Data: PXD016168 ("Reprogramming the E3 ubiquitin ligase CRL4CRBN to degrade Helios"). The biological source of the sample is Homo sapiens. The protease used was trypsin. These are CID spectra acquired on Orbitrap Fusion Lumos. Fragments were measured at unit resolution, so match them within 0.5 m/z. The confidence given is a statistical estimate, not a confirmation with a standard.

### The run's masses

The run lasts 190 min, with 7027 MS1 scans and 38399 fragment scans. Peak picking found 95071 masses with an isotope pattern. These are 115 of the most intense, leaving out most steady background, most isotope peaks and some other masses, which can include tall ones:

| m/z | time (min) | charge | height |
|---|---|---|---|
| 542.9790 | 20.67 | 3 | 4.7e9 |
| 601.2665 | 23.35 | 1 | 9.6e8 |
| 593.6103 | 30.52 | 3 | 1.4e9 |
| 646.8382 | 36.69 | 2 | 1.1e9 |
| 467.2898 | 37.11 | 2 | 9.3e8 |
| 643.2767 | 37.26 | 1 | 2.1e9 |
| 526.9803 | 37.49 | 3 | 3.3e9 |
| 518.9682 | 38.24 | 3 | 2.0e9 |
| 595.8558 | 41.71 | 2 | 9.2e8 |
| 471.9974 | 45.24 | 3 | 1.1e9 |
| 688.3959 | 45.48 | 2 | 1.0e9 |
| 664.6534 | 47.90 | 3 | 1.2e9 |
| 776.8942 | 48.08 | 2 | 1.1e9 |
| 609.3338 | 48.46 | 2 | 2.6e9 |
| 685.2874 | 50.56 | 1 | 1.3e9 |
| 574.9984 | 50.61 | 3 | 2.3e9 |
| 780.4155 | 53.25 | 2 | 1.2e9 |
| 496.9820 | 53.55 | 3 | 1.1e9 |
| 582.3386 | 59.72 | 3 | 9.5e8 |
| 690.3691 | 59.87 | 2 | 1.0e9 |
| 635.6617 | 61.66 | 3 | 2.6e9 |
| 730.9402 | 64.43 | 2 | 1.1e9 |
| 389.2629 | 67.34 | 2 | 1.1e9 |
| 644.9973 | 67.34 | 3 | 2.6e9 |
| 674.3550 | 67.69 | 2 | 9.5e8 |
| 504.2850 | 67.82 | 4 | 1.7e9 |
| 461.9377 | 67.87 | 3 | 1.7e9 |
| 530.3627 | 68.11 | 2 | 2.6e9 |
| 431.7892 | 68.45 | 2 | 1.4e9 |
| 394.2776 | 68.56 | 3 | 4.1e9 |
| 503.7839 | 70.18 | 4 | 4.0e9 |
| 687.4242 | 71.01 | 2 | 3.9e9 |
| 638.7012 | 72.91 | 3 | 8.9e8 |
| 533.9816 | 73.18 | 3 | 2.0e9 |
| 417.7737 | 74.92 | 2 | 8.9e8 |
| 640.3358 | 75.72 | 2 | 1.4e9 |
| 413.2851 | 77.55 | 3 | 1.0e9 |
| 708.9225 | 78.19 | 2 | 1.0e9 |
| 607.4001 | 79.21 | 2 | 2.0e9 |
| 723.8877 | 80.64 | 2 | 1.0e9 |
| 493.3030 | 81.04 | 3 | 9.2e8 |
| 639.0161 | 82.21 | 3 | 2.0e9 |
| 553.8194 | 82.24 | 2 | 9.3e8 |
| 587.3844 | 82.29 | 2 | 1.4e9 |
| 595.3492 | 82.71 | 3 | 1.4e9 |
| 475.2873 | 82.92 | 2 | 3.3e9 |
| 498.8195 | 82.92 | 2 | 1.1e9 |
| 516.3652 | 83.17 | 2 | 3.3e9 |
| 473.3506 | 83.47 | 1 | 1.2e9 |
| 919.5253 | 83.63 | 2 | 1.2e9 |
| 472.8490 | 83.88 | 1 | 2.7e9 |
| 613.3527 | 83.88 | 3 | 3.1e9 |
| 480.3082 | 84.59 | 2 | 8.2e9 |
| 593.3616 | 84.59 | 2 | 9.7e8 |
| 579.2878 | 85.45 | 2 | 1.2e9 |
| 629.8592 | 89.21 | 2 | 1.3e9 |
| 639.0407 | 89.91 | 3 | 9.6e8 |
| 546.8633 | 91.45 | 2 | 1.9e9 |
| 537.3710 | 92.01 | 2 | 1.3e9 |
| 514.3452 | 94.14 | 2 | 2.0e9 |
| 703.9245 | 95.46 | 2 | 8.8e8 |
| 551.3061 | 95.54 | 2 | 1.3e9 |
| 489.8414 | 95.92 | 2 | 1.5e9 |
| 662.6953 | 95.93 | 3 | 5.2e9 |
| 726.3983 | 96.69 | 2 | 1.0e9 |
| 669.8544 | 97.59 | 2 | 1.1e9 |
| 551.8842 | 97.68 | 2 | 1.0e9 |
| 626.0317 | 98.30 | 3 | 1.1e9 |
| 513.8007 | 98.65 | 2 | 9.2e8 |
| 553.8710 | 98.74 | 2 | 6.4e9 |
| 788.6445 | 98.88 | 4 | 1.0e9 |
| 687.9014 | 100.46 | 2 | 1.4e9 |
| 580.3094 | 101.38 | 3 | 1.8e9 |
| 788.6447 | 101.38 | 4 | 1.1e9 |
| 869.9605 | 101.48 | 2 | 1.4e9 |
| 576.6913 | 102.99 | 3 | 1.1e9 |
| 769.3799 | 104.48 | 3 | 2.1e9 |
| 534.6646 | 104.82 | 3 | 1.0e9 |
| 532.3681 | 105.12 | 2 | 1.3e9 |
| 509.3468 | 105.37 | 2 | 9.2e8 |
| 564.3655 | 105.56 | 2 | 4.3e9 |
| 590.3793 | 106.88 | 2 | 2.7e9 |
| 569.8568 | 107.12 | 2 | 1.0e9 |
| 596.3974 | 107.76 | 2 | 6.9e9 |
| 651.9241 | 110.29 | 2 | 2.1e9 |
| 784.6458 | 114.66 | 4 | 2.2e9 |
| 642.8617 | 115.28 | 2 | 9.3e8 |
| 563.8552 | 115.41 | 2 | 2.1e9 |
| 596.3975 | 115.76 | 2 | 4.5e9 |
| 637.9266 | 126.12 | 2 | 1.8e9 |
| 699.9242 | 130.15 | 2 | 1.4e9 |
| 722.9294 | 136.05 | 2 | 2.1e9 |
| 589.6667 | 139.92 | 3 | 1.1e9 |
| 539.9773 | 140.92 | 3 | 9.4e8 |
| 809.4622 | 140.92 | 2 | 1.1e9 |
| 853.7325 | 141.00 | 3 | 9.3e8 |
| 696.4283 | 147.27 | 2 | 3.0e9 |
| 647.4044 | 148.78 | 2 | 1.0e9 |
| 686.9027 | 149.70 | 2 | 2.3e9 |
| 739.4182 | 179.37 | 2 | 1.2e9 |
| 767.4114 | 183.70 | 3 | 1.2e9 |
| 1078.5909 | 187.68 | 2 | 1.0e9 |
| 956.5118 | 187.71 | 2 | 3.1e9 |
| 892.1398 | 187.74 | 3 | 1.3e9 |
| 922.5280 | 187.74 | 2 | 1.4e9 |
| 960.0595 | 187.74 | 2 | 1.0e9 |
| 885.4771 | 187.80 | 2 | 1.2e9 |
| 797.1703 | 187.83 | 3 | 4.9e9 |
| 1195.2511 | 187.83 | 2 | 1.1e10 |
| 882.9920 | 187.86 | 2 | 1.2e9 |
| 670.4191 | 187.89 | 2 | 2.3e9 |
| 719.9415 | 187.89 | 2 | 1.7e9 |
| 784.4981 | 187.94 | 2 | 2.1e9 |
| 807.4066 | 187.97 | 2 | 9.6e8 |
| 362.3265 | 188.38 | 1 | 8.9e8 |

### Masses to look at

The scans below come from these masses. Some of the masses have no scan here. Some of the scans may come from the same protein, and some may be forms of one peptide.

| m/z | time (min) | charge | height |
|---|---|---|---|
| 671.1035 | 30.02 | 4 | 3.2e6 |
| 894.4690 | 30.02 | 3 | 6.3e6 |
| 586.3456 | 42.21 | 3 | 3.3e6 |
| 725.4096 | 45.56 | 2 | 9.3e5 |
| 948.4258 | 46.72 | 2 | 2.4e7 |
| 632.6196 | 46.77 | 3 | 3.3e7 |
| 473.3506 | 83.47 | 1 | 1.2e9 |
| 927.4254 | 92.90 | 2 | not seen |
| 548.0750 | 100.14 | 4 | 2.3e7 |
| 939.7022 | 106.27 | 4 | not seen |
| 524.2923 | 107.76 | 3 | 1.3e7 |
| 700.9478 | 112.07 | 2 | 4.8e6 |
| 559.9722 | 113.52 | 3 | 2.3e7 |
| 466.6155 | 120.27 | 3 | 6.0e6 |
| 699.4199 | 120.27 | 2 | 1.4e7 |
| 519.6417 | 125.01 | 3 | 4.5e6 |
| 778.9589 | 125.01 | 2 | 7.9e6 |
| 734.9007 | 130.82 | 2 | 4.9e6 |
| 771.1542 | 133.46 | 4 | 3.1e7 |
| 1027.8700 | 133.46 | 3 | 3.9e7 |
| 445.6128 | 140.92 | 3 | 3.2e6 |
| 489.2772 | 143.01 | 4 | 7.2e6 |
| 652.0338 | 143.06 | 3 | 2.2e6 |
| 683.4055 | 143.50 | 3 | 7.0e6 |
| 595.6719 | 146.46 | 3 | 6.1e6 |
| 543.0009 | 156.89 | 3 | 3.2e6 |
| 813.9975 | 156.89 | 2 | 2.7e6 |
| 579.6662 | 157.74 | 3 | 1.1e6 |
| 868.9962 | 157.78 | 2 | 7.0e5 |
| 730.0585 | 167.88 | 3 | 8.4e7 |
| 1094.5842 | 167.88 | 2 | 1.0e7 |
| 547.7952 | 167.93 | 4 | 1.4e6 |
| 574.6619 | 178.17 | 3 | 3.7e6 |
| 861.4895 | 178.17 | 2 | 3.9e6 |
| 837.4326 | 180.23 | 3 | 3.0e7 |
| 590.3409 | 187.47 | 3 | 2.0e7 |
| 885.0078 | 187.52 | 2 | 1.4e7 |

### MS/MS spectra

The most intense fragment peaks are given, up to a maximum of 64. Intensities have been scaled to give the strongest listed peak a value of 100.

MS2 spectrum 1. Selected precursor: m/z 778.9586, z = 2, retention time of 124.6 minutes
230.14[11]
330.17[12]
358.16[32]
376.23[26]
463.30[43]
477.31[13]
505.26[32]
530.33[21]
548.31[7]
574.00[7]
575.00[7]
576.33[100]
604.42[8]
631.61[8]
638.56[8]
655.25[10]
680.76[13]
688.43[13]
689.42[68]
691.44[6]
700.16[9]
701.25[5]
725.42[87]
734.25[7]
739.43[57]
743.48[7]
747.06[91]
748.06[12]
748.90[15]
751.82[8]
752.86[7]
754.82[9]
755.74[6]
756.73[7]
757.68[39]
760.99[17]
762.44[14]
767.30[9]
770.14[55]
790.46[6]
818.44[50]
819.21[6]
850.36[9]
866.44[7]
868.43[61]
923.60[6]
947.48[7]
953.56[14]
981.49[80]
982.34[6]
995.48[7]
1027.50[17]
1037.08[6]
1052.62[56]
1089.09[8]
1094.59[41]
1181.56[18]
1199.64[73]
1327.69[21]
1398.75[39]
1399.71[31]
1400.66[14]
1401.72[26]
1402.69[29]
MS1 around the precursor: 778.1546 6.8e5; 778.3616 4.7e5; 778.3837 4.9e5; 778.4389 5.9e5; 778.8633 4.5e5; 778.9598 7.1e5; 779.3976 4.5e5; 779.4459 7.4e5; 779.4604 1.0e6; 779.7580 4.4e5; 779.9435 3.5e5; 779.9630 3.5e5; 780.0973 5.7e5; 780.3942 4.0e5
Proposed sequence: [TMT6plex]-QFAIEYISK[TMT6plex] (high, 99%)
Protein: Ligand-dependent nuclear receptor corepressor-like protein (LCORL, Q8N3X6)
Annotated peaks: [(376.23, "y1"), (463.30, "y2"), (739.43, "y4"), (868.43, "y5"), (1052.62, "y7"), (1199.64, "y8"), (358.16, "b1"), (505.26, "b2"), (689.42, "b4"), (818.44, "b5"), (1094.59, "b7"), (1181.56, "b8"), (850.36, "y5-H2O"), (330.17, "a1"), (477.31, "a2"), (548.31, "a3"), (790.46, "a5"), (576.33, "y3 or b3"), (981.49, "y6 or b6"), (770.14, "precursor-H2O(2+)")]

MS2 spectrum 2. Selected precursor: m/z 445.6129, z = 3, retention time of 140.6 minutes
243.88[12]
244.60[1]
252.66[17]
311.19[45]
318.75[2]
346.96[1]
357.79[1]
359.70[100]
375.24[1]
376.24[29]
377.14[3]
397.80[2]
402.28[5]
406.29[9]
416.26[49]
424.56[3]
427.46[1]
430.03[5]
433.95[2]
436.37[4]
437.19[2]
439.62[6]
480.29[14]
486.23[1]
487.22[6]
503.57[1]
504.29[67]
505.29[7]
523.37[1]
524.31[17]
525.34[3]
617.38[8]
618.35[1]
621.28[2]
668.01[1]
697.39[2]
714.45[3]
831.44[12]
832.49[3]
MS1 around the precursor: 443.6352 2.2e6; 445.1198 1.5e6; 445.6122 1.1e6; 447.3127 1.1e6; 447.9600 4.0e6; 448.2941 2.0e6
Proposed sequence: [TMT6plex]-FFPPLQK[TMT6plex] (high, 99%)
Protein: Zinc finger MYM-type protein 4 (ZMYM4, Q5VZL5)
Annotated peaks: [(376.24, "y1"), (504.29, "y2"), (252.66, "y2(2+)"), (617.38, "y3"), (714.45, "y4"), (406.29, "y5(2+)"), (524.31, "b2"), (621.28, "b3"), (311.19, "b3(2+)"), (359.70, "b4(2+)"), (831.44, "b5"), (416.26, "b5(2+)"), (487.22, "y2-NH3"), (697.39, "y4-NH3"), (480.29, "b6(2+) or y6(2+)"), (439.62, "precursor-H2O(3+)"), (505.29, "y2 isotope"), (525.34, "b2 isotope"), (618.35, "y3 isotope"), (832.49, "b5 isotope")]

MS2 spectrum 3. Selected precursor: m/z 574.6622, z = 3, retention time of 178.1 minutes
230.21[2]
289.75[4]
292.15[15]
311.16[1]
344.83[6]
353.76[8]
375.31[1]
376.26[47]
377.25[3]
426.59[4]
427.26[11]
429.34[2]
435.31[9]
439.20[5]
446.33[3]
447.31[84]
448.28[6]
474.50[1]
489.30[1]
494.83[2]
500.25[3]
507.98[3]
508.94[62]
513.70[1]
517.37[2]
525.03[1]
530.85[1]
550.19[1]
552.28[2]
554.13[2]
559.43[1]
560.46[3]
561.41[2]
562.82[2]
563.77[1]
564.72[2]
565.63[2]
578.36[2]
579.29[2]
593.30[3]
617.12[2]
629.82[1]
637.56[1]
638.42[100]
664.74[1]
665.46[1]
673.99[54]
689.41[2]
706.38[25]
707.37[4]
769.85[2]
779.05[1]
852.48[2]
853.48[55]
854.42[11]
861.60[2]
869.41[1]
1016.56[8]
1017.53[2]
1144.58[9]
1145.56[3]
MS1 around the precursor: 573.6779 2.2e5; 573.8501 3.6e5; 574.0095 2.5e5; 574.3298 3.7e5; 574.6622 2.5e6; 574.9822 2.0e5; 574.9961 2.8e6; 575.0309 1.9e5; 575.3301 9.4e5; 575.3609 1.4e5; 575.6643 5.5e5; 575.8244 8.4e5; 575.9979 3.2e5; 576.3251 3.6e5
Proposed sequence: [TMT6plex]-YTVLFYQMAK[TMT6plex] (high, 99%)
Protein: Zinc finger MYM-type protein 4 (ZMYM4, Q5VZL5)
Annotated peaks: [(376.26, "y1"), (447.31, "y2"), (289.75, "y3(2+)"), (869.41, "y5"), (435.31, "y5(2+)"), (593.30, "b3"), (853.48, "b5"), (427.26, "b5(2+)"), (1144.58, "b7"), (638.42, "b8(2+)"), (673.99, "b9(2+)"), (429.34, "y2-H2O"), (508.94, "y6(2+) or b6(2+)"), (706.38, "y4 or b4"), (1016.56, "y6 or b6"), (377.25, "y1 isotope"), (448.28, "y2 isotope"), (854.42, "b5 isotope"), (1145.56, "b7 isotope")]

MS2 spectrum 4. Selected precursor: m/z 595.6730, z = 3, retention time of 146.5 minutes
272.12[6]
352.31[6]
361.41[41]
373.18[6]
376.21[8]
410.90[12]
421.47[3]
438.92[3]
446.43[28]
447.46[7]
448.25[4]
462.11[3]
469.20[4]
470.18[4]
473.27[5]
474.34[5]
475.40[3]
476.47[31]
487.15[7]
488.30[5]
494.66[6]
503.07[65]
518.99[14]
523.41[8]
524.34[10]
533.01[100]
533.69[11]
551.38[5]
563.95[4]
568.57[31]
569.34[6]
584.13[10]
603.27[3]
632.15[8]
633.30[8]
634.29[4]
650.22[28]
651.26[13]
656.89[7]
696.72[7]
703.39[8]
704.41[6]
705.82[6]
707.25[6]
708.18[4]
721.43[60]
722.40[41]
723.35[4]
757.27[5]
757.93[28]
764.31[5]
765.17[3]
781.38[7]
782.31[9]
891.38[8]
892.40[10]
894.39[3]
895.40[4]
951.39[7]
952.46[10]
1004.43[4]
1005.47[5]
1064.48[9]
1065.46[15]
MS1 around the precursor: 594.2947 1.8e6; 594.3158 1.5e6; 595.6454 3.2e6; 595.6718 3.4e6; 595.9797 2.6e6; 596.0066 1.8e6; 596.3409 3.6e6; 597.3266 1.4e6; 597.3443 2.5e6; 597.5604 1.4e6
Proposed sequence: [TMT6plex]-YPLSGM[Oxidation]GLPTFK[TMT6plex] (high, 99%)
Protein: Alkyldihydroxyacetonephosphate synthase, peroxisomal (AGPS, O00116)
Annotated peaks: [(376.21, "y1"), (523.41, "y2"), (721.43, "y4"), (361.41, "y4(2+)"), (891.38, "y6"), (446.43, "y6(2+)"), (603.27, "b3"), (894.39, "b6"), (951.39, "b7"), (476.47, "b7(2+)"), (1064.48, "b8"), (533.01, "b8(2+)"), (703.39, "y4-H2O")]

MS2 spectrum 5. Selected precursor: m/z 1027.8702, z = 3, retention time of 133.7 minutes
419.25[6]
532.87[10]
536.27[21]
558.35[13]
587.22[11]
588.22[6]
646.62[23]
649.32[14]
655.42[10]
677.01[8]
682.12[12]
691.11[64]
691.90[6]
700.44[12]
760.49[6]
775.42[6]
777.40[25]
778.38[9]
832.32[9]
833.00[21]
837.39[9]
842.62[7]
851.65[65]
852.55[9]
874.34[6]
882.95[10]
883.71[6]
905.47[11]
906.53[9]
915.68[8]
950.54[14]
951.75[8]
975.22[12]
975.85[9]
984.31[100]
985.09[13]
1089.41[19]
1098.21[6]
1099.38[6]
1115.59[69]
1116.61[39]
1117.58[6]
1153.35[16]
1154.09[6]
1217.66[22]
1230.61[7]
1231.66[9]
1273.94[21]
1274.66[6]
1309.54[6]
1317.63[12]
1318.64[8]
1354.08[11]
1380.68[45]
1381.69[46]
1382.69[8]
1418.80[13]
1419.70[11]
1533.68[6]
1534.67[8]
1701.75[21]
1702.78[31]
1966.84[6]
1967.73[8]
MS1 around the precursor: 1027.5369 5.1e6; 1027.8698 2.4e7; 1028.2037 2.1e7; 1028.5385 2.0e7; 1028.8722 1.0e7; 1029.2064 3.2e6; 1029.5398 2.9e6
Proposed sequence: [TMT6plex]-DIIEHLNTSGAPADTSDPLQQIC[Carbamidomethyl]K[TMT6plex] (high, 99%)
Protein: Nuclear pore glycoprotein p62 (NUP62, P37198)
Annotated peaks: [(536.27, "y2"), (649.32, "y3"), (777.40, "y4"), (905.47, "y5"), (1115.59, "y7"), (558.35, "y7(2+)"), (1230.61, "y8"), (1317.63, "y9"), (1418.80, "y10"), (1533.68, "y11"), (1701.75, "y13"), (851.65, "y13(2+)"), (915.68, "y15(2+)"), (700.44, "b4"), (837.39, "b5"), (419.25, "b5(2+)"), (950.54, "b6"), (532.87, "b7(2+)"), (1309.54, "b10"), (655.42, "b10(2+)"), (1380.68, "b11"), (691.11, "b11(2+)"), (832.32, "b14(2+)"), (882.95, "b15(2+)"), (1966.84, "b17"), (984.31, "b17(2+)"), (1089.41, "b19(2+)"), (1153.35, "b20(2+)"), (1273.94, "b22(2+)"), (1354.08, "b23(2+)"), (760.49, "y4-NH3"), (842.62, "y13-H2O(2+)"), (975.22, "b17-H2O(2+)"), (778.38, "y4 isotope"), (1116.61, "y7 isotope"), (1318.64, "y9 isotope"), (1381.69, "b11 isotope"), (1419.70, "y10 isotope"), (1967.73, "b17 isotope")]

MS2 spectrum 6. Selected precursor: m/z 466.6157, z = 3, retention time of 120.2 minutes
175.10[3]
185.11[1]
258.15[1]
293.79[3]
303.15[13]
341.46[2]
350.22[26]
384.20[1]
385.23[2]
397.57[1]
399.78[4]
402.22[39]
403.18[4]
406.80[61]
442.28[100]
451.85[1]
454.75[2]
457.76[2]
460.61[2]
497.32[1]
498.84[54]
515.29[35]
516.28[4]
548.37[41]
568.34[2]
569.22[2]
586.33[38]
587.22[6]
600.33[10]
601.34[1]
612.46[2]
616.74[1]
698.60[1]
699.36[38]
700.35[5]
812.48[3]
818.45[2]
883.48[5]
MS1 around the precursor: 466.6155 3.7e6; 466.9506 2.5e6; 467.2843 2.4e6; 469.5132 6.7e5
Proposed sequence: [TMT6plex]-SPGEVLALVQR (high, 99%)
Protein: HAUS augmin-like complex subunit 5 (HAUS5, O94927)
Annotated peaks: [(175.10, "y1"), (303.15, "y2"), (402.22, "y3"), (515.29, "y4"), (586.33, "y5"), (293.79, "y5(2+)"), (399.78, "y7(2+)"), (600.33, "b4"), (812.48, "b6"), (406.80, "b6(2+)"), (883.48, "b7"), (442.28, "b7(2+)"), (498.84, "b8(2+)"), (548.37, "b9(2+)"), (612.46, "b10(2+)"), (385.23, "y3-NH3"), (350.22, "y6(2+) or b5(2+)"), (699.36, "b5 or y6"), (460.61, "precursor-H2O(3+)"), (403.18, "y3 isotope"), (516.28, "y4 isotope"), (587.22, "y5 isotope"), (601.34, "b4 isotope")]

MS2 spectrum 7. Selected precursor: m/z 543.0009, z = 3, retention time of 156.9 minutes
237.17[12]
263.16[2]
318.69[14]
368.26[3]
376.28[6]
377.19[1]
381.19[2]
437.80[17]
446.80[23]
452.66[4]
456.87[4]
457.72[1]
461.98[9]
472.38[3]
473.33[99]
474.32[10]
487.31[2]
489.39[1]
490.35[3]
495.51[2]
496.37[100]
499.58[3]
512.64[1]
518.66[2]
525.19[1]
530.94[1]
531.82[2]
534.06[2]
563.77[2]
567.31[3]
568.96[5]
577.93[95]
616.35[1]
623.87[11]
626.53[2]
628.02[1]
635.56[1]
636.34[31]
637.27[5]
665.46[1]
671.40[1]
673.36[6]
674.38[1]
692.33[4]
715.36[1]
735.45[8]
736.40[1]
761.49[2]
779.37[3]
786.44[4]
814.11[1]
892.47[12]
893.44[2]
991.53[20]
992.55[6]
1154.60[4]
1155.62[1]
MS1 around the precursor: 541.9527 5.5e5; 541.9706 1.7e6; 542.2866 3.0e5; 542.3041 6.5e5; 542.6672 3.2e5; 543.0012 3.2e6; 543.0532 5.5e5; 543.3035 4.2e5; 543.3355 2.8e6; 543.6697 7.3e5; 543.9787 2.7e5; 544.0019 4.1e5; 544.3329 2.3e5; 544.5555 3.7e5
Proposed sequence: [TMT6plex]-FLSTTIVYPK[TMT6plex] (high, 99%)
Protein: Refilin-B (RFLNB, Q8N5W9)
Annotated peaks: [(376.28, "y1"), (473.33, "y2"), (237.17, "y2(2+)"), (636.34, "y3"), (318.69, "y3(2+)"), (735.45, "y4"), (368.26, "y4(2+)"), (490.35, "b2"), (779.37, "b5"), (892.47, "b6"), (446.80, "b6(2+)"), (991.53, "b7"), (496.37, "b7(2+)"), (1154.60, "b8"), (577.93, "b8(2+)"), (761.49, "b5-H2O"), (381.19, "b5-H2O(2+)"), (437.80, "b6-H2O(2+)"), (568.96, "b8-H2O(2+)"), (474.32, "y2 isotope"), (637.27, "y3 isotope"), (736.40, "y4 isotope"), (893.44, "b6 isotope"), (992.55, "b7 isotope"), (1155.62, "b8 isotope")]

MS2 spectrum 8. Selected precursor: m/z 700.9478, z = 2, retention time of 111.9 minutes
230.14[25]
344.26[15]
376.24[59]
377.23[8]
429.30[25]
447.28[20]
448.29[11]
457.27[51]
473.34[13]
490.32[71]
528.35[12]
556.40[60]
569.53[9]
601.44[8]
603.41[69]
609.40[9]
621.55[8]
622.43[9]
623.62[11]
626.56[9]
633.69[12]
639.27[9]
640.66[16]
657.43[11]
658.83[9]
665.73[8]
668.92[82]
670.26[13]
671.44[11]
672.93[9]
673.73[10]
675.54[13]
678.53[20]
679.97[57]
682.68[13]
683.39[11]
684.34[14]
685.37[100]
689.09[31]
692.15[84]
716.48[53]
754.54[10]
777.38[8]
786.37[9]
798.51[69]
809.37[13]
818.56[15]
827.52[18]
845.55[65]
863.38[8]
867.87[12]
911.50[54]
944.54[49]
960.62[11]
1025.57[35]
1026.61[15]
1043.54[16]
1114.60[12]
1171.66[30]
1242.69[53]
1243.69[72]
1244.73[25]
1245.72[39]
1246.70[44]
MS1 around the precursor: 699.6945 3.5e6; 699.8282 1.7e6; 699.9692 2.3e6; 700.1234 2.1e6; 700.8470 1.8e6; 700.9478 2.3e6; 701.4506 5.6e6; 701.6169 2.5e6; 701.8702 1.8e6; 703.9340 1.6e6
Proposed sequence: [TMT6plex]-GGLVEIINK[TMT6plex] (high, 99%)
Protein: AT-rich interactive domain-containing protein 3B (ARID3B, Q8IVW6)
Annotated peaks: [(376.24, "y1"), (490.32, "y2"), (603.41, "y3"), (716.48, "y4"), (845.55, "y5"), (944.54, "y6"), (1114.60, "y8"), (344.26, "b2"), (457.27, "b3"), (556.40, "b4"), (685.37, "b5"), (798.51, "b6"), (911.50, "b7"), (1025.57, "b8"), (827.52, "y5-H2O"), (429.30, "a3"), (528.35, "a4"), (657.43, "a5"), (692.15, "precursor-H2O(2+)"), (377.23, "y1 isotope"), (1026.61, "b8 isotope")]

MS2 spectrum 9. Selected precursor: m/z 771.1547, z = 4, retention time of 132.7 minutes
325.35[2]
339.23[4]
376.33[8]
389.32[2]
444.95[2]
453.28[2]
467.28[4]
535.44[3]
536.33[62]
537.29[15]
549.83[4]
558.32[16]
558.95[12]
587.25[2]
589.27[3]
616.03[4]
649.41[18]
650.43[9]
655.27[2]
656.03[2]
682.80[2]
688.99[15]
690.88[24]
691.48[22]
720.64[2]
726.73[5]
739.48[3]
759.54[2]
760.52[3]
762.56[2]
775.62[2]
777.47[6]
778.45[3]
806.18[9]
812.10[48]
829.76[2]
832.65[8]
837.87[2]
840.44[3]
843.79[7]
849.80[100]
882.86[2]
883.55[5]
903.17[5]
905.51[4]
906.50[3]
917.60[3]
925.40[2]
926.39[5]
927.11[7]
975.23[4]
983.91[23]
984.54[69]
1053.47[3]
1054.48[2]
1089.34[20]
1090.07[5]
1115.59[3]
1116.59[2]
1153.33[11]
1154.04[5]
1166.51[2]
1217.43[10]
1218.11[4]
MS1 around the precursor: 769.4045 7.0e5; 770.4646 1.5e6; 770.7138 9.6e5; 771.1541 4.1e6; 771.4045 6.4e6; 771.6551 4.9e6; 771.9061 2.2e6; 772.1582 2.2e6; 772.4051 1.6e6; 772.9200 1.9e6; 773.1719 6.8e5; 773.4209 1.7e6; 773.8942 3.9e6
Same neutral mass as scan 5, at another charge. Shared peaks include that scan's b19(2+), b20(2+), y2, y3, y4, y5, y7 and y7(2+).
Proposed sequence: [TMT6plex]-DIIEHLNTSGAPADTSDPLQQIC[Carbamidomethyl]K[TMT6plex] (high, 99%)
Protein: Nuclear pore glycoprotein p62 (NUP62, P37198)
Annotated peaks: [(376.33, "y1"), (536.33, "y2"), (649.41, "y3"), (325.35, "y3(2+)"), (777.47, "y4"), (389.32, "y4(2+)"), (905.51, "y5"), (453.28, "y5(2+)"), (1115.59, "y7"), (558.32, "y7(2+)"), (616.03, "y8(2+)"), (690.88, "b11(2+)"), (739.48, "b12(2+)"), (832.65, "b14(2+)"), (926.39, "b16(2+)"), (983.91, "b17(2+)"), (1089.34, "b19(2+)"), (1153.33, "b20(2+)"), (1217.43, "b21(2+)"), (759.54, "y4-H2O"), (760.52, "y4-NH3"), (537.29, "y2 isotope"), (650.43, "y3 isotope"), (778.45, "y4 isotope"), (906.50, "y5 isotope"), (1116.59, "y7 isotope")]

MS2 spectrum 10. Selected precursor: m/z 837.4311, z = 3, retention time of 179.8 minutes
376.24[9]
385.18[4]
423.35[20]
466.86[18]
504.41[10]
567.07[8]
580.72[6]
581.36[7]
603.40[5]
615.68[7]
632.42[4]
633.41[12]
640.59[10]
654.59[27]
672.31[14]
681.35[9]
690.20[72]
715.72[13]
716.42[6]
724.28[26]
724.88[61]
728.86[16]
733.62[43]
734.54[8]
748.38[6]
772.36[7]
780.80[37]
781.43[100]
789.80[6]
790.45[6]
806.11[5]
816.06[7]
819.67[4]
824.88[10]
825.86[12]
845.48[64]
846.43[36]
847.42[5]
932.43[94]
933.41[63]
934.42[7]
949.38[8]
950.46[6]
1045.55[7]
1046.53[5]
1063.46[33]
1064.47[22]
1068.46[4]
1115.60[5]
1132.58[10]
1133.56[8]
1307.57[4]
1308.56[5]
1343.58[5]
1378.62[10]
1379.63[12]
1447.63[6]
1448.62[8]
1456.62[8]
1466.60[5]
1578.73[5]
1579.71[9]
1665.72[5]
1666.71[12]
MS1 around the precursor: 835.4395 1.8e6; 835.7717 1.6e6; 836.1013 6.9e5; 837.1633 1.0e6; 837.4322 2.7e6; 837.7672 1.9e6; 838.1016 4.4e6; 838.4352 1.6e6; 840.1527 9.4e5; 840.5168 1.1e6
Proposed sequence: [TMT6plex]-EGFGLSENPFASLSPDEQK[TMT6plex] (high, 99%)
Protein: Nucleoporin NUP42 (NUP42, O15504)
Annotated peaks: [(376.24, "y1"), (504.41, "y2"), (633.41, "y3"), (748.38, "y4"), (845.48, "y5"), (423.35, "y5(2+)"), (932.43, "y6"), (466.86, "y6(2+)"), (1132.58, "y8"), (567.07, "y8(2+)"), (724.88, "y11(2+)"), (781.43, "y12(2+)"), (949.38, "b7"), (1063.46, "b8"), (580.72, "b9(2+)"), (1307.57, "b10"), (654.59, "b10(2+)"), (1378.62, "b11"), (690.20, "b11(2+)"), (1578.73, "b13"), (1665.72, "b14"), (1115.60, "y8-NH3"), (733.62, "b12(2+) or b5"), (824.88, "b14-H2O(2+) or b14-NH3(2+)"), (846.43, "y5 isotope"), (933.41, "y6 isotope"), (950.46, "b7 isotope"), (1064.47, "b8 isotope"), (1133.56, "y8 isotope")]

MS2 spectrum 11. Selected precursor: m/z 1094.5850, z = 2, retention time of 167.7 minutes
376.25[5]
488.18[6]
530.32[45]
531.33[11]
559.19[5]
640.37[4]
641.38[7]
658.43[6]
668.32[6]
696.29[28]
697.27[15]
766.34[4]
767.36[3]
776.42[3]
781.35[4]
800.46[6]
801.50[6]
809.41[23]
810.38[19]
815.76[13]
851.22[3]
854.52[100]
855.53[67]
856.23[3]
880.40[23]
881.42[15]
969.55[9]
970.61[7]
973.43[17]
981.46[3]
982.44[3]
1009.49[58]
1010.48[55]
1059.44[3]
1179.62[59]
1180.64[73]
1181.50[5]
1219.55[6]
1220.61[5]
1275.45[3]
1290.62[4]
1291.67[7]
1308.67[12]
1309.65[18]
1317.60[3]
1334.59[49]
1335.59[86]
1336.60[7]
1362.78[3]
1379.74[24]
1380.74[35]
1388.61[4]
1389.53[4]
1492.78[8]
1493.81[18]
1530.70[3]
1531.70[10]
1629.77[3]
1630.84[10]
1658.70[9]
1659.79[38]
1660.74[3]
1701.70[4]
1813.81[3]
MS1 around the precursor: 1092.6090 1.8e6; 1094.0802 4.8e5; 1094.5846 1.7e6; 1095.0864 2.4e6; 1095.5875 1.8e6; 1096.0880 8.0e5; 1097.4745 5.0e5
Proposed sequence: [Acetyl]-SNPFAHLAEPLDPVQPGK[TMT6plex] (high, 99%)
Protein: Cytoplasmic aconitate hydratase (ACO1, P21399)
Annotated peaks: [(376.25, "y1"), (530.32, "y3"), (658.43, "y4"), (854.52, "y6"), (969.55, "y7"), (1179.62, "y9"), (1308.67, "y10"), (1379.74, "y11"), (1492.78, "y12"), (1629.77, "y13"), (815.76, "y13(2+)"), (973.43, "y16(2+)"), (488.18, "b4"), (559.19, "b5"), (696.29, "b6"), (809.41, "b7"), (880.40, "b8"), (1009.49, "b9"), (1219.55, "b11"), (1334.59, "b12"), (1530.70, "b14"), (1658.70, "b15"), (640.37, "y4-H2O"), (641.38, "y4-NH3"), (1290.62, "y10-H2O"), (1291.67, "y10-NH3"), (1362.78, "y11-NH3"), (1317.60, "b12-NH3"), (668.32, "a6"), (781.35, "a7"), (981.46, "a9"), (1630.84, "a15"), (531.33, "y3 isotope"), (697.27, "b6 isotope"), (855.53, "y6 isotope"), (881.42, "b8 isotope"), (970.61, "y7 isotope"), (1220.61, "b11 isotope")]

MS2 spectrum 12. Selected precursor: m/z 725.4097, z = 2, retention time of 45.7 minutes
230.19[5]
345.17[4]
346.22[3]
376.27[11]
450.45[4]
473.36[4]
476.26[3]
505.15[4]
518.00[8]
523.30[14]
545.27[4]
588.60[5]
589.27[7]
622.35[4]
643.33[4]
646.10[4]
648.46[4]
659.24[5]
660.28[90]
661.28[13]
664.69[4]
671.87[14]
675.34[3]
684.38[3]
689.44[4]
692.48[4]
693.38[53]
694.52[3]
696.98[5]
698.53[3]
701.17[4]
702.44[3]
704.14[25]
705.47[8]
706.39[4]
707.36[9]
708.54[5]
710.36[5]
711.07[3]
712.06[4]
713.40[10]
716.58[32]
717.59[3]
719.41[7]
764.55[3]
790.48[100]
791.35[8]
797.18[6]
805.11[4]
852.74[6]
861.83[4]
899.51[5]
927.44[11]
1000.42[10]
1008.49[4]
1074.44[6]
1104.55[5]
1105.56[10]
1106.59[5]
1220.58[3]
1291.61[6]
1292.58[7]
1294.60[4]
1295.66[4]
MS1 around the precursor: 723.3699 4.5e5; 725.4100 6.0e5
Proposed sequence: [TMT6plex]-NSNDPAVFK[TMT6plex] (high, 99%)
Protein: Platelet endothelial cell adhesion molecule (PECAM1, P16284)
Annotated peaks: [(376.27, "y1"), (523.30, "y2"), (622.35, "y3"), (693.38, "y4"), (790.48, "y5"), (545.27, "b3"), (660.28, "b4"), (927.44, "b7"), (1074.44, "b8"), (643.33, "b4-NH3"), (716.58, "precursor-H2O(2+)"), (661.28, "b4 isotope"), (694.52, "y4 isotope"), (791.35, "y5 isotope")]

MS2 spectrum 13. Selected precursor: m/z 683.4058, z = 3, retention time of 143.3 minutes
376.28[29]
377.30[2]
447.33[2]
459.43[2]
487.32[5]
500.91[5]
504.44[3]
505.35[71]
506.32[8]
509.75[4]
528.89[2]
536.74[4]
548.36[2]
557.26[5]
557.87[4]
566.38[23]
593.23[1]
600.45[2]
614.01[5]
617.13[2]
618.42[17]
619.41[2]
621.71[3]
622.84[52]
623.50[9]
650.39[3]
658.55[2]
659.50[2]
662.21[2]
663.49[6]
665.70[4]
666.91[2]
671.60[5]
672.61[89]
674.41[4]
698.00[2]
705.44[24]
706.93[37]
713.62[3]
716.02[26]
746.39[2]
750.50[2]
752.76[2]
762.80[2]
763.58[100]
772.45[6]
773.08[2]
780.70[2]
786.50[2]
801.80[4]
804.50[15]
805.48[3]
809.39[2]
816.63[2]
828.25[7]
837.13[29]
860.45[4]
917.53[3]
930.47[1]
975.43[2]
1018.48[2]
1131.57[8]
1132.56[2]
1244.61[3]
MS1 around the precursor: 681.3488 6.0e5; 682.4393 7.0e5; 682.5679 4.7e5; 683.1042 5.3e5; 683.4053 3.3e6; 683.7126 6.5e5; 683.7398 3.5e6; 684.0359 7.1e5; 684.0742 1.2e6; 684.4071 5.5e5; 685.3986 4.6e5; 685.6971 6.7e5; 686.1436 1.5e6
Proposed sequence: [TMT6plex]-IASSSANTGLIVSLEK[TMT6plex] (high, 99%)
Protein: Ragulator complex protein LAMTOR3 (LAMTOR3, Q9UHA4)
Annotated peaks: [(376.28, "y1"), (505.35, "y2"), (618.42, "y3"), (705.44, "y4"), (804.50, "y5"), (917.53, "y6"), (746.39, "b6"), (860.45, "b7"), (509.75, "b9(2+)"), (1131.57, "b10"), (566.38, "b10(2+)"), (1244.61, "b11"), (622.84, "b11(2+)"), (672.61, "b12(2+)"), (716.02, "b13(2+)"), (772.45, "b14(2+)"), (837.13, "b15(2+)"), (487.32, "y2-H2O"), (786.50, "y5-H2O"), (500.91, "b9-H2O(2+)"), (663.49, "b12-H2O(2+)"), (706.93, "b13-H2O(2+)"), (763.58, "b14-H2O(2+)"), (377.30, "y1 isotope"), (506.32, "y2 isotope"), (619.41, "y3 isotope"), (805.48, "y5 isotope"), (1132.56, "b10 isotope")]

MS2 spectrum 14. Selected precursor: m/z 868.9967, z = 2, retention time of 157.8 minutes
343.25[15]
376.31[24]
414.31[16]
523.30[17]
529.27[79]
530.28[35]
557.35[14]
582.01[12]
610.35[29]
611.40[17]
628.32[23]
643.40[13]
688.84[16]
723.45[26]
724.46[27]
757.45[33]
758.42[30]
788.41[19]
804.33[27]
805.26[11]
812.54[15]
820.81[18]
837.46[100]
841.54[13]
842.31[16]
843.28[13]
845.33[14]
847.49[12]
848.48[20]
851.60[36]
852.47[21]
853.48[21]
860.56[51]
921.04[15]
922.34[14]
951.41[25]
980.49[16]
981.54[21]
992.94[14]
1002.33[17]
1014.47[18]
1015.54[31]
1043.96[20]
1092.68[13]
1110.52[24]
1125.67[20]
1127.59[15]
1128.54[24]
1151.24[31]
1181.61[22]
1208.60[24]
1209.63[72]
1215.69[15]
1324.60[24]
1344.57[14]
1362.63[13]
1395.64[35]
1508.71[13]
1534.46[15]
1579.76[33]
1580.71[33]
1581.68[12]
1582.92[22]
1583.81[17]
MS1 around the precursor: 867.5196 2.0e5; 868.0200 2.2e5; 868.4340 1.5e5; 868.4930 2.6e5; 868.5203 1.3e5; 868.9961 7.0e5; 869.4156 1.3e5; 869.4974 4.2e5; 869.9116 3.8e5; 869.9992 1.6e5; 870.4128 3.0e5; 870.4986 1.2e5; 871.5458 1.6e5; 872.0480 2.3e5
Proposed sequence: [TMT6plex]-LADVEQELSFK[TMT6plex] (high, 99%)
Protein: Disks large homolog 5 (DLG5, Q8TDM6)
Annotated peaks: [(376.31, "y1"), (523.30, "y2"), (723.45, "y4"), (852.47, "y5"), (980.49, "y6"), (1208.60, "y8"), (343.25, "b1"), (414.31, "b2"), (529.27, "b3"), (628.32, "b4"), (757.45, "b5"), (1014.47, "b7"), (1127.59, "b8"), (1110.52, "b8-NH3"), (1344.57, "b10-NH3"), (610.35, "y3 or b4-H2O"), (530.28, "b3 isotope")]

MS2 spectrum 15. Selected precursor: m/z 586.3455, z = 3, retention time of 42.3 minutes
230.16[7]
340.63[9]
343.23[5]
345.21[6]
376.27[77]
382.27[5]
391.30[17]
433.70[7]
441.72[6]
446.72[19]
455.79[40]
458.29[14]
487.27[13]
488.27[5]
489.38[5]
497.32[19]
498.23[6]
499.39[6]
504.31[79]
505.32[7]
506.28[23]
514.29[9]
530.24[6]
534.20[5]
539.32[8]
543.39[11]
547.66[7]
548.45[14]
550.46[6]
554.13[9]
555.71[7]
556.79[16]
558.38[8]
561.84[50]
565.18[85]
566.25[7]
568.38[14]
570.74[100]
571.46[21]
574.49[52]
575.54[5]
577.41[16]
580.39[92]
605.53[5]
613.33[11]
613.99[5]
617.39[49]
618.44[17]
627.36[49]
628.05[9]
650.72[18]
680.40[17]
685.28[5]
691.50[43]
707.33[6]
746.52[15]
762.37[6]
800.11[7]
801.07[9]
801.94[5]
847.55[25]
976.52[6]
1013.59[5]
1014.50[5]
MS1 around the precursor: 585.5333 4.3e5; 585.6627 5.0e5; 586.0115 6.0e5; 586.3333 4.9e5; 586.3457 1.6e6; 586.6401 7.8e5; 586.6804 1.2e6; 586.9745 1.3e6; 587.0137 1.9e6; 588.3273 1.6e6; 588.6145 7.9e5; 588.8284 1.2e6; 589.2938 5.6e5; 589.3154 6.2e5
Proposed sequence: [TMT6plex]-TVLHTETEIQK[TMT6plex] (high, 99%)
Protein: Guanine nucleotide exchange protein SMCR8 (SMCR8, Q8TEV9)
Annotated peaks: [(376.27, "y1"), (504.31, "y2"), (617.39, "y3"), (746.52, "y4"), (847.55, "y5"), (976.52, "y6"), (539.32, "y7(2+)"), (543.39, "b3"), (680.40, "b4"), (340.63, "b4(2+)"), (391.30, "b5(2+)"), (455.79, "b6(2+)"), (506.28, "b7(2+)"), (570.74, "b8(2+)"), (627.36, "b9(2+)"), (691.50, "b10(2+)"), (487.27, "y2-NH3"), (530.24, "y7-H2O(2+)"), (382.27, "b5-H2O(2+)"), (446.72, "b6-H2O(2+)"), (497.32, "b7-H2O(2+)"), (561.84, "b8-H2O(2+)"), (580.39, "precursor-H2O(3+)"), (488.27, "y2-NH3 isotope"), (505.32, "y2 isotope"), (618.44, "y3 isotope")]

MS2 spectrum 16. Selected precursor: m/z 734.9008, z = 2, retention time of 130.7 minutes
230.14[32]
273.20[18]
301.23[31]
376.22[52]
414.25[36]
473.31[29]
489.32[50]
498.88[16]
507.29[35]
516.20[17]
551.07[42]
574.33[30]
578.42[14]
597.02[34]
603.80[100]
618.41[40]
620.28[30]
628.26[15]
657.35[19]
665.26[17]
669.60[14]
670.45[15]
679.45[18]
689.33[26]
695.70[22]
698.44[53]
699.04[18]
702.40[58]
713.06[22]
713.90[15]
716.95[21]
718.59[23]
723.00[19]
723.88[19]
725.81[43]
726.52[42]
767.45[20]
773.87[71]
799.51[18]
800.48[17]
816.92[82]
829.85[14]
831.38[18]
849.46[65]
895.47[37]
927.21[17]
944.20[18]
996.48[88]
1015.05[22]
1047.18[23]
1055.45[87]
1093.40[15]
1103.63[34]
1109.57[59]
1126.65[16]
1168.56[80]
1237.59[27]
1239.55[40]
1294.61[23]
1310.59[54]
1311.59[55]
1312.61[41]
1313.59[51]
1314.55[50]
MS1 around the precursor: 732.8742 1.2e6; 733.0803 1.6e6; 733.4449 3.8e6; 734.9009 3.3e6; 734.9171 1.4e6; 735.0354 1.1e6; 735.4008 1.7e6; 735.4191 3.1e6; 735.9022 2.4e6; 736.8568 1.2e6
Proposed sequence: [TMT6plex]-AIC[Carbamidomethyl]QFFLQGR (high, 99%)
Protein: Nucleoporin NUP42 (NUP42, O15504)
Annotated peaks: [(473.31, "y4"), (620.28, "y5"), (767.45, "y6"), (895.47, "y7"), (1055.45, "y8"), (1168.56, "y9"), (301.23, "b1"), (414.25, "b2"), (574.33, "b3"), (702.40, "b4"), (849.46, "b5"), (996.48, "b6"), (1109.57, "b7"), (1237.59, "b8"), (1294.61, "b9"), (831.38, "b5-H2O"), (273.20, "a1"), (725.81, "precursor-H2O(2+)")]

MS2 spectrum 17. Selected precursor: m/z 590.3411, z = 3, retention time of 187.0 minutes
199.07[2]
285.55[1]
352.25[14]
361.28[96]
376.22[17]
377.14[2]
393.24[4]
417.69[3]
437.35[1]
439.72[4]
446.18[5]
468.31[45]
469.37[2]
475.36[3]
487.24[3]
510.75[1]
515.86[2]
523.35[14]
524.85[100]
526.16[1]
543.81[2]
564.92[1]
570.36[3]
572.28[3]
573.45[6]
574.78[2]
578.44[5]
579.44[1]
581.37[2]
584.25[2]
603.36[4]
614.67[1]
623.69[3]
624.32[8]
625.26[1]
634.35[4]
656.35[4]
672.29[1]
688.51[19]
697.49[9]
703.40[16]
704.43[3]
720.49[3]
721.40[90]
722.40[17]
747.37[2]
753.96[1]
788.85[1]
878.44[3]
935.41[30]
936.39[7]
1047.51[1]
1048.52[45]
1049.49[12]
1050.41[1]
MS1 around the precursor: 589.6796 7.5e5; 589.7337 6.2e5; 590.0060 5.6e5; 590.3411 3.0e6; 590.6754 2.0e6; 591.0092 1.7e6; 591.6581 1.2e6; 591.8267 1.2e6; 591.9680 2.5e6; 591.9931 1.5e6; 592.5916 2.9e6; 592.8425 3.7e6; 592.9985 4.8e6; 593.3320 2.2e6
Relative to scan 4, the neutral mass is about 16.00 Da lighter. Shared peaks include scan 4's b3, y1, y2, y4, y4(2+) and y6(2+). Shifted by that mass, divided by the ion's charge: that scan's b6 to 878.44, b7 to 935.41, b7(2+) to 468.31, b8 to 1048.52, b8(2+) to 524.85.
Proposed sequence: [TMT6plex]-YPLSGMGLPTFK[TMT6plex] (high, 99%)
Protein: Alkyldihydroxyacetonephosphate synthase, peroxisomal (AGPS, O00116)
Annotated peaks: [(376.22, "y1"), (523.35, "y2"), (624.32, "y3"), (721.40, "y4"), (361.28, "y4(2+)"), (417.69, "y5(2+)"), (446.18, "y6(2+)"), (393.24, "b1"), (603.36, "b3"), (878.44, "b6"), (439.72, "b6(2+)"), (935.41, "b7"), (468.31, "b7(2+)"), (1048.52, "b8"), (524.85, "b8(2+)"), (573.45, "b9(2+)"), (697.49, "b11(2+)"), (703.40, "y4-H2O"), (352.25, "y4-H2O(2+)"), (515.86, "b8-H2O(2+)"), (688.51, "b11-H2O(2+)"), (377.14, "y1 isotope"), (625.26, "y3 isotope"), (722.40, "y4 isotope"), (936.39, "b7 isotope"), (1049.49, "b8 isotope")]

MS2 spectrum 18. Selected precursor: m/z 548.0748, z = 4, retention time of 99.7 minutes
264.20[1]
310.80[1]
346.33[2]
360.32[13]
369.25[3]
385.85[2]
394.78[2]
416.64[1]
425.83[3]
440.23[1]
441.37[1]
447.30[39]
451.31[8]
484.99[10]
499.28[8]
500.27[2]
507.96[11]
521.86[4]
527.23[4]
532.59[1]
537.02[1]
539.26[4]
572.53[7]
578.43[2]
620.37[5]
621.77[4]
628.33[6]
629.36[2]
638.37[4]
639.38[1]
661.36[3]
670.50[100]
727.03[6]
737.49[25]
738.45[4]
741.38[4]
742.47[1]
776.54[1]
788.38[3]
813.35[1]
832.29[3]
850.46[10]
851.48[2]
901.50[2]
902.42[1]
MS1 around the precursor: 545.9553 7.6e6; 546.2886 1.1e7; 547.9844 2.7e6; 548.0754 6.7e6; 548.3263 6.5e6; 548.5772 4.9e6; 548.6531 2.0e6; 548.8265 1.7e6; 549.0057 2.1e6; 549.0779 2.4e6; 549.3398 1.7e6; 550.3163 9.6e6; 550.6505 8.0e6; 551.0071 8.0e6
Proposed sequence: [TMT6plex]-PLPTVLPSIHQLHPASPR (high, 99%)
Protein: HAUS augmin-like complex subunit 5 (HAUS5, O94927)
Annotated peaks: [(527.23, "y5"), (521.86, "y9(2+)"), (670.50, "y12(2+)"), (447.30, "y12(3+)"), (727.03, "y13(2+)"), (484.99, "y13(3+)"), (638.37, "b4"), (737.49, "b5"), (850.46, "b6"), (620.37, "b4-H2O"), (639.38, "b4 isotope"), (738.45, "b5 isotope"), (851.48, "b6 isotope")]

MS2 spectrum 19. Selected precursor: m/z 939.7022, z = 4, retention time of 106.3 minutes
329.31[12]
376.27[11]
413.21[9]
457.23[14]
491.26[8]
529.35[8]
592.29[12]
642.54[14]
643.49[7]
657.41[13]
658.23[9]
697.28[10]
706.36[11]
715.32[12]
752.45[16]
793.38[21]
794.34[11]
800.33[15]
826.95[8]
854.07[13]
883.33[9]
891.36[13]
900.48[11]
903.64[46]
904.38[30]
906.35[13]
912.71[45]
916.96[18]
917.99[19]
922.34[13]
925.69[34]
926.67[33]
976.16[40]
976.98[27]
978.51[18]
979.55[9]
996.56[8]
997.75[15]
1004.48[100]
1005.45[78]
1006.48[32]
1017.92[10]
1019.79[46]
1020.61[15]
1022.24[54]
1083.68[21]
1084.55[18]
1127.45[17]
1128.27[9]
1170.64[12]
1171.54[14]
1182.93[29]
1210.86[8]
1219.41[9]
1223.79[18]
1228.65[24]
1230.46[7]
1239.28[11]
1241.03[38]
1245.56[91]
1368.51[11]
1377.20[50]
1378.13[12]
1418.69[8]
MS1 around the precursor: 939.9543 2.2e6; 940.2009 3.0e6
Proposed sequence: [TMT6plex]-EAVSDC[Carbamidomethyl]IPSLDSSQSTPTEELSSQGQSNTDK[TMT6plex] (high, 99%)
Protein: Ligand-dependent nuclear receptor corepressor-like protein (LCORL, Q8N3X6)
Annotated peaks: [(376.27, "y1"), (491.26, "y2"), (592.29, "y3"), (706.36, "y4"), (793.38, "y5"), (978.51, "y7"), (925.69, "y15(2+)"), (976.16, "y16(2+)"), (1019.79, "y17(2+)"), (1083.68, "y18(2+)"), (1127.45, "y19(2+)"), (529.35, "b3"), (891.36, "b6"), (1004.48, "b7"), (903.64, "b15(2+)"), (1170.64, "y20(2+) or b9-H2O"), (794.34, "y5 isotope"), (979.55, "y7 isotope"), (1005.45, "b7 isotope")]

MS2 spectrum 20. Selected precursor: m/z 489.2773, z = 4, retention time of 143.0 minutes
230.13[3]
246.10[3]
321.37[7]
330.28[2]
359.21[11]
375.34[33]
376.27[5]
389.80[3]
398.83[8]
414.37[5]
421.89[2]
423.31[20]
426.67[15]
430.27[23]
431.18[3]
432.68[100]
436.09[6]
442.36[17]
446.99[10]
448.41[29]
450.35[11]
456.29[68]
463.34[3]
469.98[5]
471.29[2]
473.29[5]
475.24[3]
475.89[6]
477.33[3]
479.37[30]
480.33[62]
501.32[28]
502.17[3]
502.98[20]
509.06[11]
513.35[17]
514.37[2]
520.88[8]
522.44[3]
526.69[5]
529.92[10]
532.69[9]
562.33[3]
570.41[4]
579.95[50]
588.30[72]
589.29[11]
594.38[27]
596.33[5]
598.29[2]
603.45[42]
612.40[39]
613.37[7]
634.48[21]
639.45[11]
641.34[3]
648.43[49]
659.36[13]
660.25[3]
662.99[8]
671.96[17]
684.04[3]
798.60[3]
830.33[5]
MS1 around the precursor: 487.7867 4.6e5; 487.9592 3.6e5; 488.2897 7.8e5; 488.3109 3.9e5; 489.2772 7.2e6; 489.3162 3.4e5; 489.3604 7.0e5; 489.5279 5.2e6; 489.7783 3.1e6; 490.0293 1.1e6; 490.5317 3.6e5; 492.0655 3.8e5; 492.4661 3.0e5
Proposed sequence: [TMT6plex]-LAVVHFFDHASAALAR (high, 99%)
Protein: Germinal-center associated nuclear protein (MCM3AP, O60318)
Annotated peaks: [(246.10, "y2"), (359.21, "y3"), (430.27, "y4"), (501.32, "y5"), (588.30, "y6"), (659.36, "y7"), (398.83, "y8(2+)"), (456.29, "y9(2+)"), (529.92, "y10(2+)"), (603.45, "y11(2+)"), (671.96, "y12(2+)"), (414.37, "b2"), (513.35, "b3"), (612.40, "b4"), (375.34, "b5(2+)"), (579.95, "b8(2+)"), (648.43, "b9(2+)"), (432.68, "b9(3+)"), (684.04, "b10(2+)"), (798.60, "b13(2+)"), (641.34, "y7-H2O"), (662.99, "y12-H2O(2+)"), (639.45, "b9-H2O(2+)"), (594.38, "b4-H2O or y11-H2O(2+)"), (431.18, "y4 isotope"), (502.17, "y5 isotope"), (514.37, "b3 isotope"), (589.29, "y6 isotope"), (613.37, "b4 isotope"), (660.25, "y7 isotope")]

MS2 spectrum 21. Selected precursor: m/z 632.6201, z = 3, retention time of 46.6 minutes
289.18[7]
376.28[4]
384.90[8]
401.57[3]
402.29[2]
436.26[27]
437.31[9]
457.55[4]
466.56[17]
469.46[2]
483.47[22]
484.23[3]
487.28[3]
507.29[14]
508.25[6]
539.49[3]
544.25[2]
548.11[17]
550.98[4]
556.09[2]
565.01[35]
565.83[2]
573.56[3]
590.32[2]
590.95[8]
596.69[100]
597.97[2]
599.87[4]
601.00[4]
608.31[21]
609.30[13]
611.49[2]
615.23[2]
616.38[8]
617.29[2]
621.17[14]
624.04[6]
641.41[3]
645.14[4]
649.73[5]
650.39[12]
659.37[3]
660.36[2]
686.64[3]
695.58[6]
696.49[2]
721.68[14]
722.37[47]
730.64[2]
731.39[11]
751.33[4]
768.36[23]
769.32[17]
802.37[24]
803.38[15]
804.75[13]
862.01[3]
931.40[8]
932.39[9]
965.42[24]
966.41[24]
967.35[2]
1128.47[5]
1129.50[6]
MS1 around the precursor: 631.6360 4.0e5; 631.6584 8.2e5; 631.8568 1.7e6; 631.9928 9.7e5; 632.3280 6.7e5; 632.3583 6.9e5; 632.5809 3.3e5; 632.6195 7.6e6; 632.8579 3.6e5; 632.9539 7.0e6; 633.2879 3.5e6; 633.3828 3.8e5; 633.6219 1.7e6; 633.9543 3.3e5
Proposed sequence: [TMT6plex]-EQEGEYYC[Carbamidomethyl]TAFNR (high, 99%)
Protein: Platelet endothelial cell adhesion molecule (PECAM1, P16284)
Annotated peaks: [(289.18, "y2"), (436.26, "y3"), (507.29, "y4"), (608.31, "y5"), (768.36, "y6"), (384.90, "y6(2+)"), (931.40, "y7"), (466.56, "y7(2+)"), (548.11, "y8(2+)"), (487.28, "b2"), (616.38, "b3"), (802.37, "b5"), (965.42, "b6"), (483.47, "b6(2+)"), (1128.47, "b7"), (565.01, "b7(2+)"), (804.75, "b11(2+)"), (590.32, "y5-H2O"), (751.33, "y6-NH3"), (437.31, "y3 isotope"), (508.25, "y4 isotope"), (617.29, "b3 isotope"), (803.38, "b5 isotope")]

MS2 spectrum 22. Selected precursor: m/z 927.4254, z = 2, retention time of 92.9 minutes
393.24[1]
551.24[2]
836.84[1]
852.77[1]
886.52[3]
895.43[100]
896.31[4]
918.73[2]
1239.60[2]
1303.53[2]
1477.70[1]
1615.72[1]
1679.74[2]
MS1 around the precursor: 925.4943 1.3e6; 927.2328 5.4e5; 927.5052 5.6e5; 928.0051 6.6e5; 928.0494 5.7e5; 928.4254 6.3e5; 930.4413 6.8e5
Proposed sequence: [TMT6plex]-YASPEM[Oxidation]C[Carbamidomethyl]FVFSDR (fairly high, 90%)
Protein: Adenylosuccinate lyase (ADSL, P30566)
Annotated peaks: [(1303.53, "y10"), (393.24, "b1"), (551.24, "b3"), (1477.70, "b10"), (1679.74, "b12")]

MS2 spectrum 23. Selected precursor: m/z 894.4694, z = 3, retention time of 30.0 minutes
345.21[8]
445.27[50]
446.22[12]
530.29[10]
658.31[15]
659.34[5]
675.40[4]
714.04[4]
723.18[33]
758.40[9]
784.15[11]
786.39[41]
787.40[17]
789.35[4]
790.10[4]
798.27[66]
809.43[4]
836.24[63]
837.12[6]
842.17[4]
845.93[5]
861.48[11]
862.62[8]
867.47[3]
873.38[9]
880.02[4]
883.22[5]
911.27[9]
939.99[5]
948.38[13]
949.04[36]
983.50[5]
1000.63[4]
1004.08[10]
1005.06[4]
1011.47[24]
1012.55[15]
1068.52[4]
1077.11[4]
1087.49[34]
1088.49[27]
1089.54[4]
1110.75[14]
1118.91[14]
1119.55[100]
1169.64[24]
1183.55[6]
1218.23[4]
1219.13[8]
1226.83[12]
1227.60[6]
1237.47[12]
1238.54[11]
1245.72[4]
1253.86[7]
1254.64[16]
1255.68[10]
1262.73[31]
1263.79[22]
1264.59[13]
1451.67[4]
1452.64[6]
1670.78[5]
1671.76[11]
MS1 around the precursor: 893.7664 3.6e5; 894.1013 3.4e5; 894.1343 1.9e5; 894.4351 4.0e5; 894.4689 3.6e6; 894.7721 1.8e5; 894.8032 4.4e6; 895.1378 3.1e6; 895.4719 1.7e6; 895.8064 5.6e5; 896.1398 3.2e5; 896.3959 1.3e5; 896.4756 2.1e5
Proposed sequence: [TMT6plex]-DGQQQPQPEK[TMT6plex]PESTLDGAAAR (high, 99%)
Protein: G patch domain and ankyrin repeat-containing protein 1 (GPANK1, O95872)
Annotated peaks: [(445.27, "y5"), (861.48, "y9"), (1087.49, "y11"), (723.18, "y12(2+)"), (1670.78, "y14"), (836.24, "y14(2+)"), (948.38, "y16(2+)"), (675.40, "y17(3+)"), (345.21, "b1"), (530.29, "b3"), (658.31, "b4"), (786.39, "b5"), (1011.47, "b7"), (1237.47, "b9"), (798.27, "b10(2+)"), (911.27, "b12(2+)"), (1119.55, "b16(2+)"), (1183.55, "b18(2+)"), (1254.64, "b20(2+)"), (714.04, "y12-H2O(2+)"), (758.40, "a5"), (983.50, "a7"), (446.22, "y5 isotope"), (659.34, "b4 isotope"), (1088.49, "y11 isotope"), (1238.54, "b9 isotope")]

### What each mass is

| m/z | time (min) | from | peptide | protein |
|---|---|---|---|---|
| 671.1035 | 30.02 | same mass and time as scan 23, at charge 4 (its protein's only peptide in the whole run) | [TMT6plex]-DGQQQPQPEK[TMT6plex]PESTLDGAAAR | GPANK1 (rests on one peptide) |
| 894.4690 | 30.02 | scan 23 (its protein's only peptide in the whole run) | [TMT6plex]-DGQQQPQPEK[TMT6plex]PESTLDGAAAR | GPANK1 (rests on one peptide) |
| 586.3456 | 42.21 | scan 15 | [TMT6plex]-TVLHTETEIQK[TMT6plex] | SMCR8 |
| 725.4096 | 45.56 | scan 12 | [TMT6plex]-NSNDPAVFK[TMT6plex] | PECAM1 |
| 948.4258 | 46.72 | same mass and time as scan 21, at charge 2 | [TMT6plex]-EQEGEYYC[Carbamidomethyl]TAFNR | PECAM1 |
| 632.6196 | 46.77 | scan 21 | [TMT6plex]-EQEGEYYC[Carbamidomethyl]TAFNR | PECAM1 |
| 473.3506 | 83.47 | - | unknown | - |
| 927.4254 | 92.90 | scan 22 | [TMT6plex]-YASPEM[Oxidation]C[Carbamidomethyl]FVFSDR | ADSL |
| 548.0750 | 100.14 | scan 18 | [TMT6plex]-PLPTVLPSIHQLHPASPR | HAUS5 |
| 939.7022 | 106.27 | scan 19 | [TMT6plex]-EAVSDC[Carbamidomethyl]IPSLDSSQSTPTEELSSQGQSNTDK[TMT6plex] | LCORL |
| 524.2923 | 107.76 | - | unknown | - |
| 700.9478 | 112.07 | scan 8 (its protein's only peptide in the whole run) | [TMT6plex]-GGLVEIINK[TMT6plex] | ARID3B (rests on one peptide) |
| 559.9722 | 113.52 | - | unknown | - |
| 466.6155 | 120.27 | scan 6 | [TMT6plex]-SPGEVLALVQR | HAUS5 |
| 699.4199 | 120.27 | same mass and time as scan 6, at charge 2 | [TMT6plex]-SPGEVLALVQR | HAUS5 |
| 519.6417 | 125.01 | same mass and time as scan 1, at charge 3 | [TMT6plex]-QFAIEYISK[TMT6plex] | LCORL |
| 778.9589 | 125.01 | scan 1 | [TMT6plex]-QFAIEYISK[TMT6plex] | LCORL |
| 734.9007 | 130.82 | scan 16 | [TMT6plex]-AIC[Carbamidomethyl]QFFLQGR | NUP42 |
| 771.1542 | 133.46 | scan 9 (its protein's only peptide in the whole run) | [TMT6plex]-DIIEHLNTSGAPADTSDPLQQIC[Carbamidomethyl]K[TMT6plex] | NUP62 (rests on one peptide) |
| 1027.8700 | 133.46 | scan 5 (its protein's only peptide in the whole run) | [TMT6plex]-DIIEHLNTSGAPADTSDPLQQIC[Carbamidomethyl]K[TMT6plex] | NUP62 (rests on one peptide) |
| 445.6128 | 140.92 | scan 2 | [TMT6plex]-FFPPLQK[TMT6plex] | ZMYM4 |
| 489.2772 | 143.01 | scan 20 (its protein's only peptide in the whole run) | [TMT6plex]-LAVVHFFDHASAALAR | MCM3AP (rests on one peptide) |
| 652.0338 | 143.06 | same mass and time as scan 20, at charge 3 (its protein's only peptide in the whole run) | [TMT6plex]-LAVVHFFDHASAALAR | MCM3AP (rests on one peptide) |
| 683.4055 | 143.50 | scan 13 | [TMT6plex]-IASSSANTGLIVSLEK[TMT6plex] | LAMTOR3 |
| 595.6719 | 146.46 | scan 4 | [TMT6plex]-YPLSGM[Oxidation]GLPTFK[TMT6plex] | AGPS |
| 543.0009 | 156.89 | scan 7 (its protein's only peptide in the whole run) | [TMT6plex]-FLSTTIVYPK[TMT6plex] | RFLNB (rests on one peptide) |
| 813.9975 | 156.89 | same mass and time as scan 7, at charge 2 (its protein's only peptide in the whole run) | [TMT6plex]-FLSTTIVYPK[TMT6plex] | RFLNB (rests on one peptide) |
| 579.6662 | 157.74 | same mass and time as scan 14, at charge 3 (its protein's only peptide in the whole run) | [TMT6plex]-LADVEQELSFK[TMT6plex] | DLG5 (rests on one peptide) |
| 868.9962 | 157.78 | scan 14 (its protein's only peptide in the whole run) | [TMT6plex]-LADVEQELSFK[TMT6plex] | DLG5 (rests on one peptide) |
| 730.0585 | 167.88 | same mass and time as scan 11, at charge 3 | [Acetyl]-SNPFAHLAEPLDPVQPGK[TMT6plex] | ACO1 |
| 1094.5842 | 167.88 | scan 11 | [Acetyl]-SNPFAHLAEPLDPVQPGK[TMT6plex] | ACO1 |
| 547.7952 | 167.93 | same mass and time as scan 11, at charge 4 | [Acetyl]-SNPFAHLAEPLDPVQPGK[TMT6plex] | ACO1 |
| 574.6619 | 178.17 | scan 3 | [TMT6plex]-YTVLFYQMAK[TMT6plex] | ZMYM4 |
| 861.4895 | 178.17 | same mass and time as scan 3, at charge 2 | [TMT6plex]-YTVLFYQMAK[TMT6plex] | ZMYM4 |
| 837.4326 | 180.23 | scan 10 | [TMT6plex]-EGFGLSENPFASLSPDEQK[TMT6plex] | NUP42 |
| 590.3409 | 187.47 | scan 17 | [TMT6plex]-YPLSGMGLPTFK[TMT6plex] | AGPS |
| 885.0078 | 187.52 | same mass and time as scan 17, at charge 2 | [TMT6plex]-YPLSGMGLPTFK[TMT6plex] | AGPS |

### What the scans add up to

- Scans 1 and 19: 2 peptides of Ligand-dependent nuclear receptor corepressor-like protein (LCORL, Q8N3X6). These scans cover residues 97-127 and 167-175 of its 602 residues.
- Scans 2 and 3: 2 peptides of Zinc finger MYM-type protein 4 (ZMYM4, Q5VZL5). These scans cover residues 806-815 and 1425-1431 of its 1548 residues.
- Scans 6 and 18: 2 peptides of HAUS augmin-like complex subunit 5 (HAUS5, O94927). These scans cover residues 417-427 and 472-489 of its 633 residues.
- Scans 10 and 16: 2 peptides of Nucleoporin NUP42 (NUP42, O15504). These scans cover residues 2-11 and 93-111 of its 423 residues.
- Scans 12 and 21: 2 peptides of Platelet endothelial cell adhesion molecule (PECAM1, P16284). These scans cover residues 457-465 and 565-577 of its 738 residues.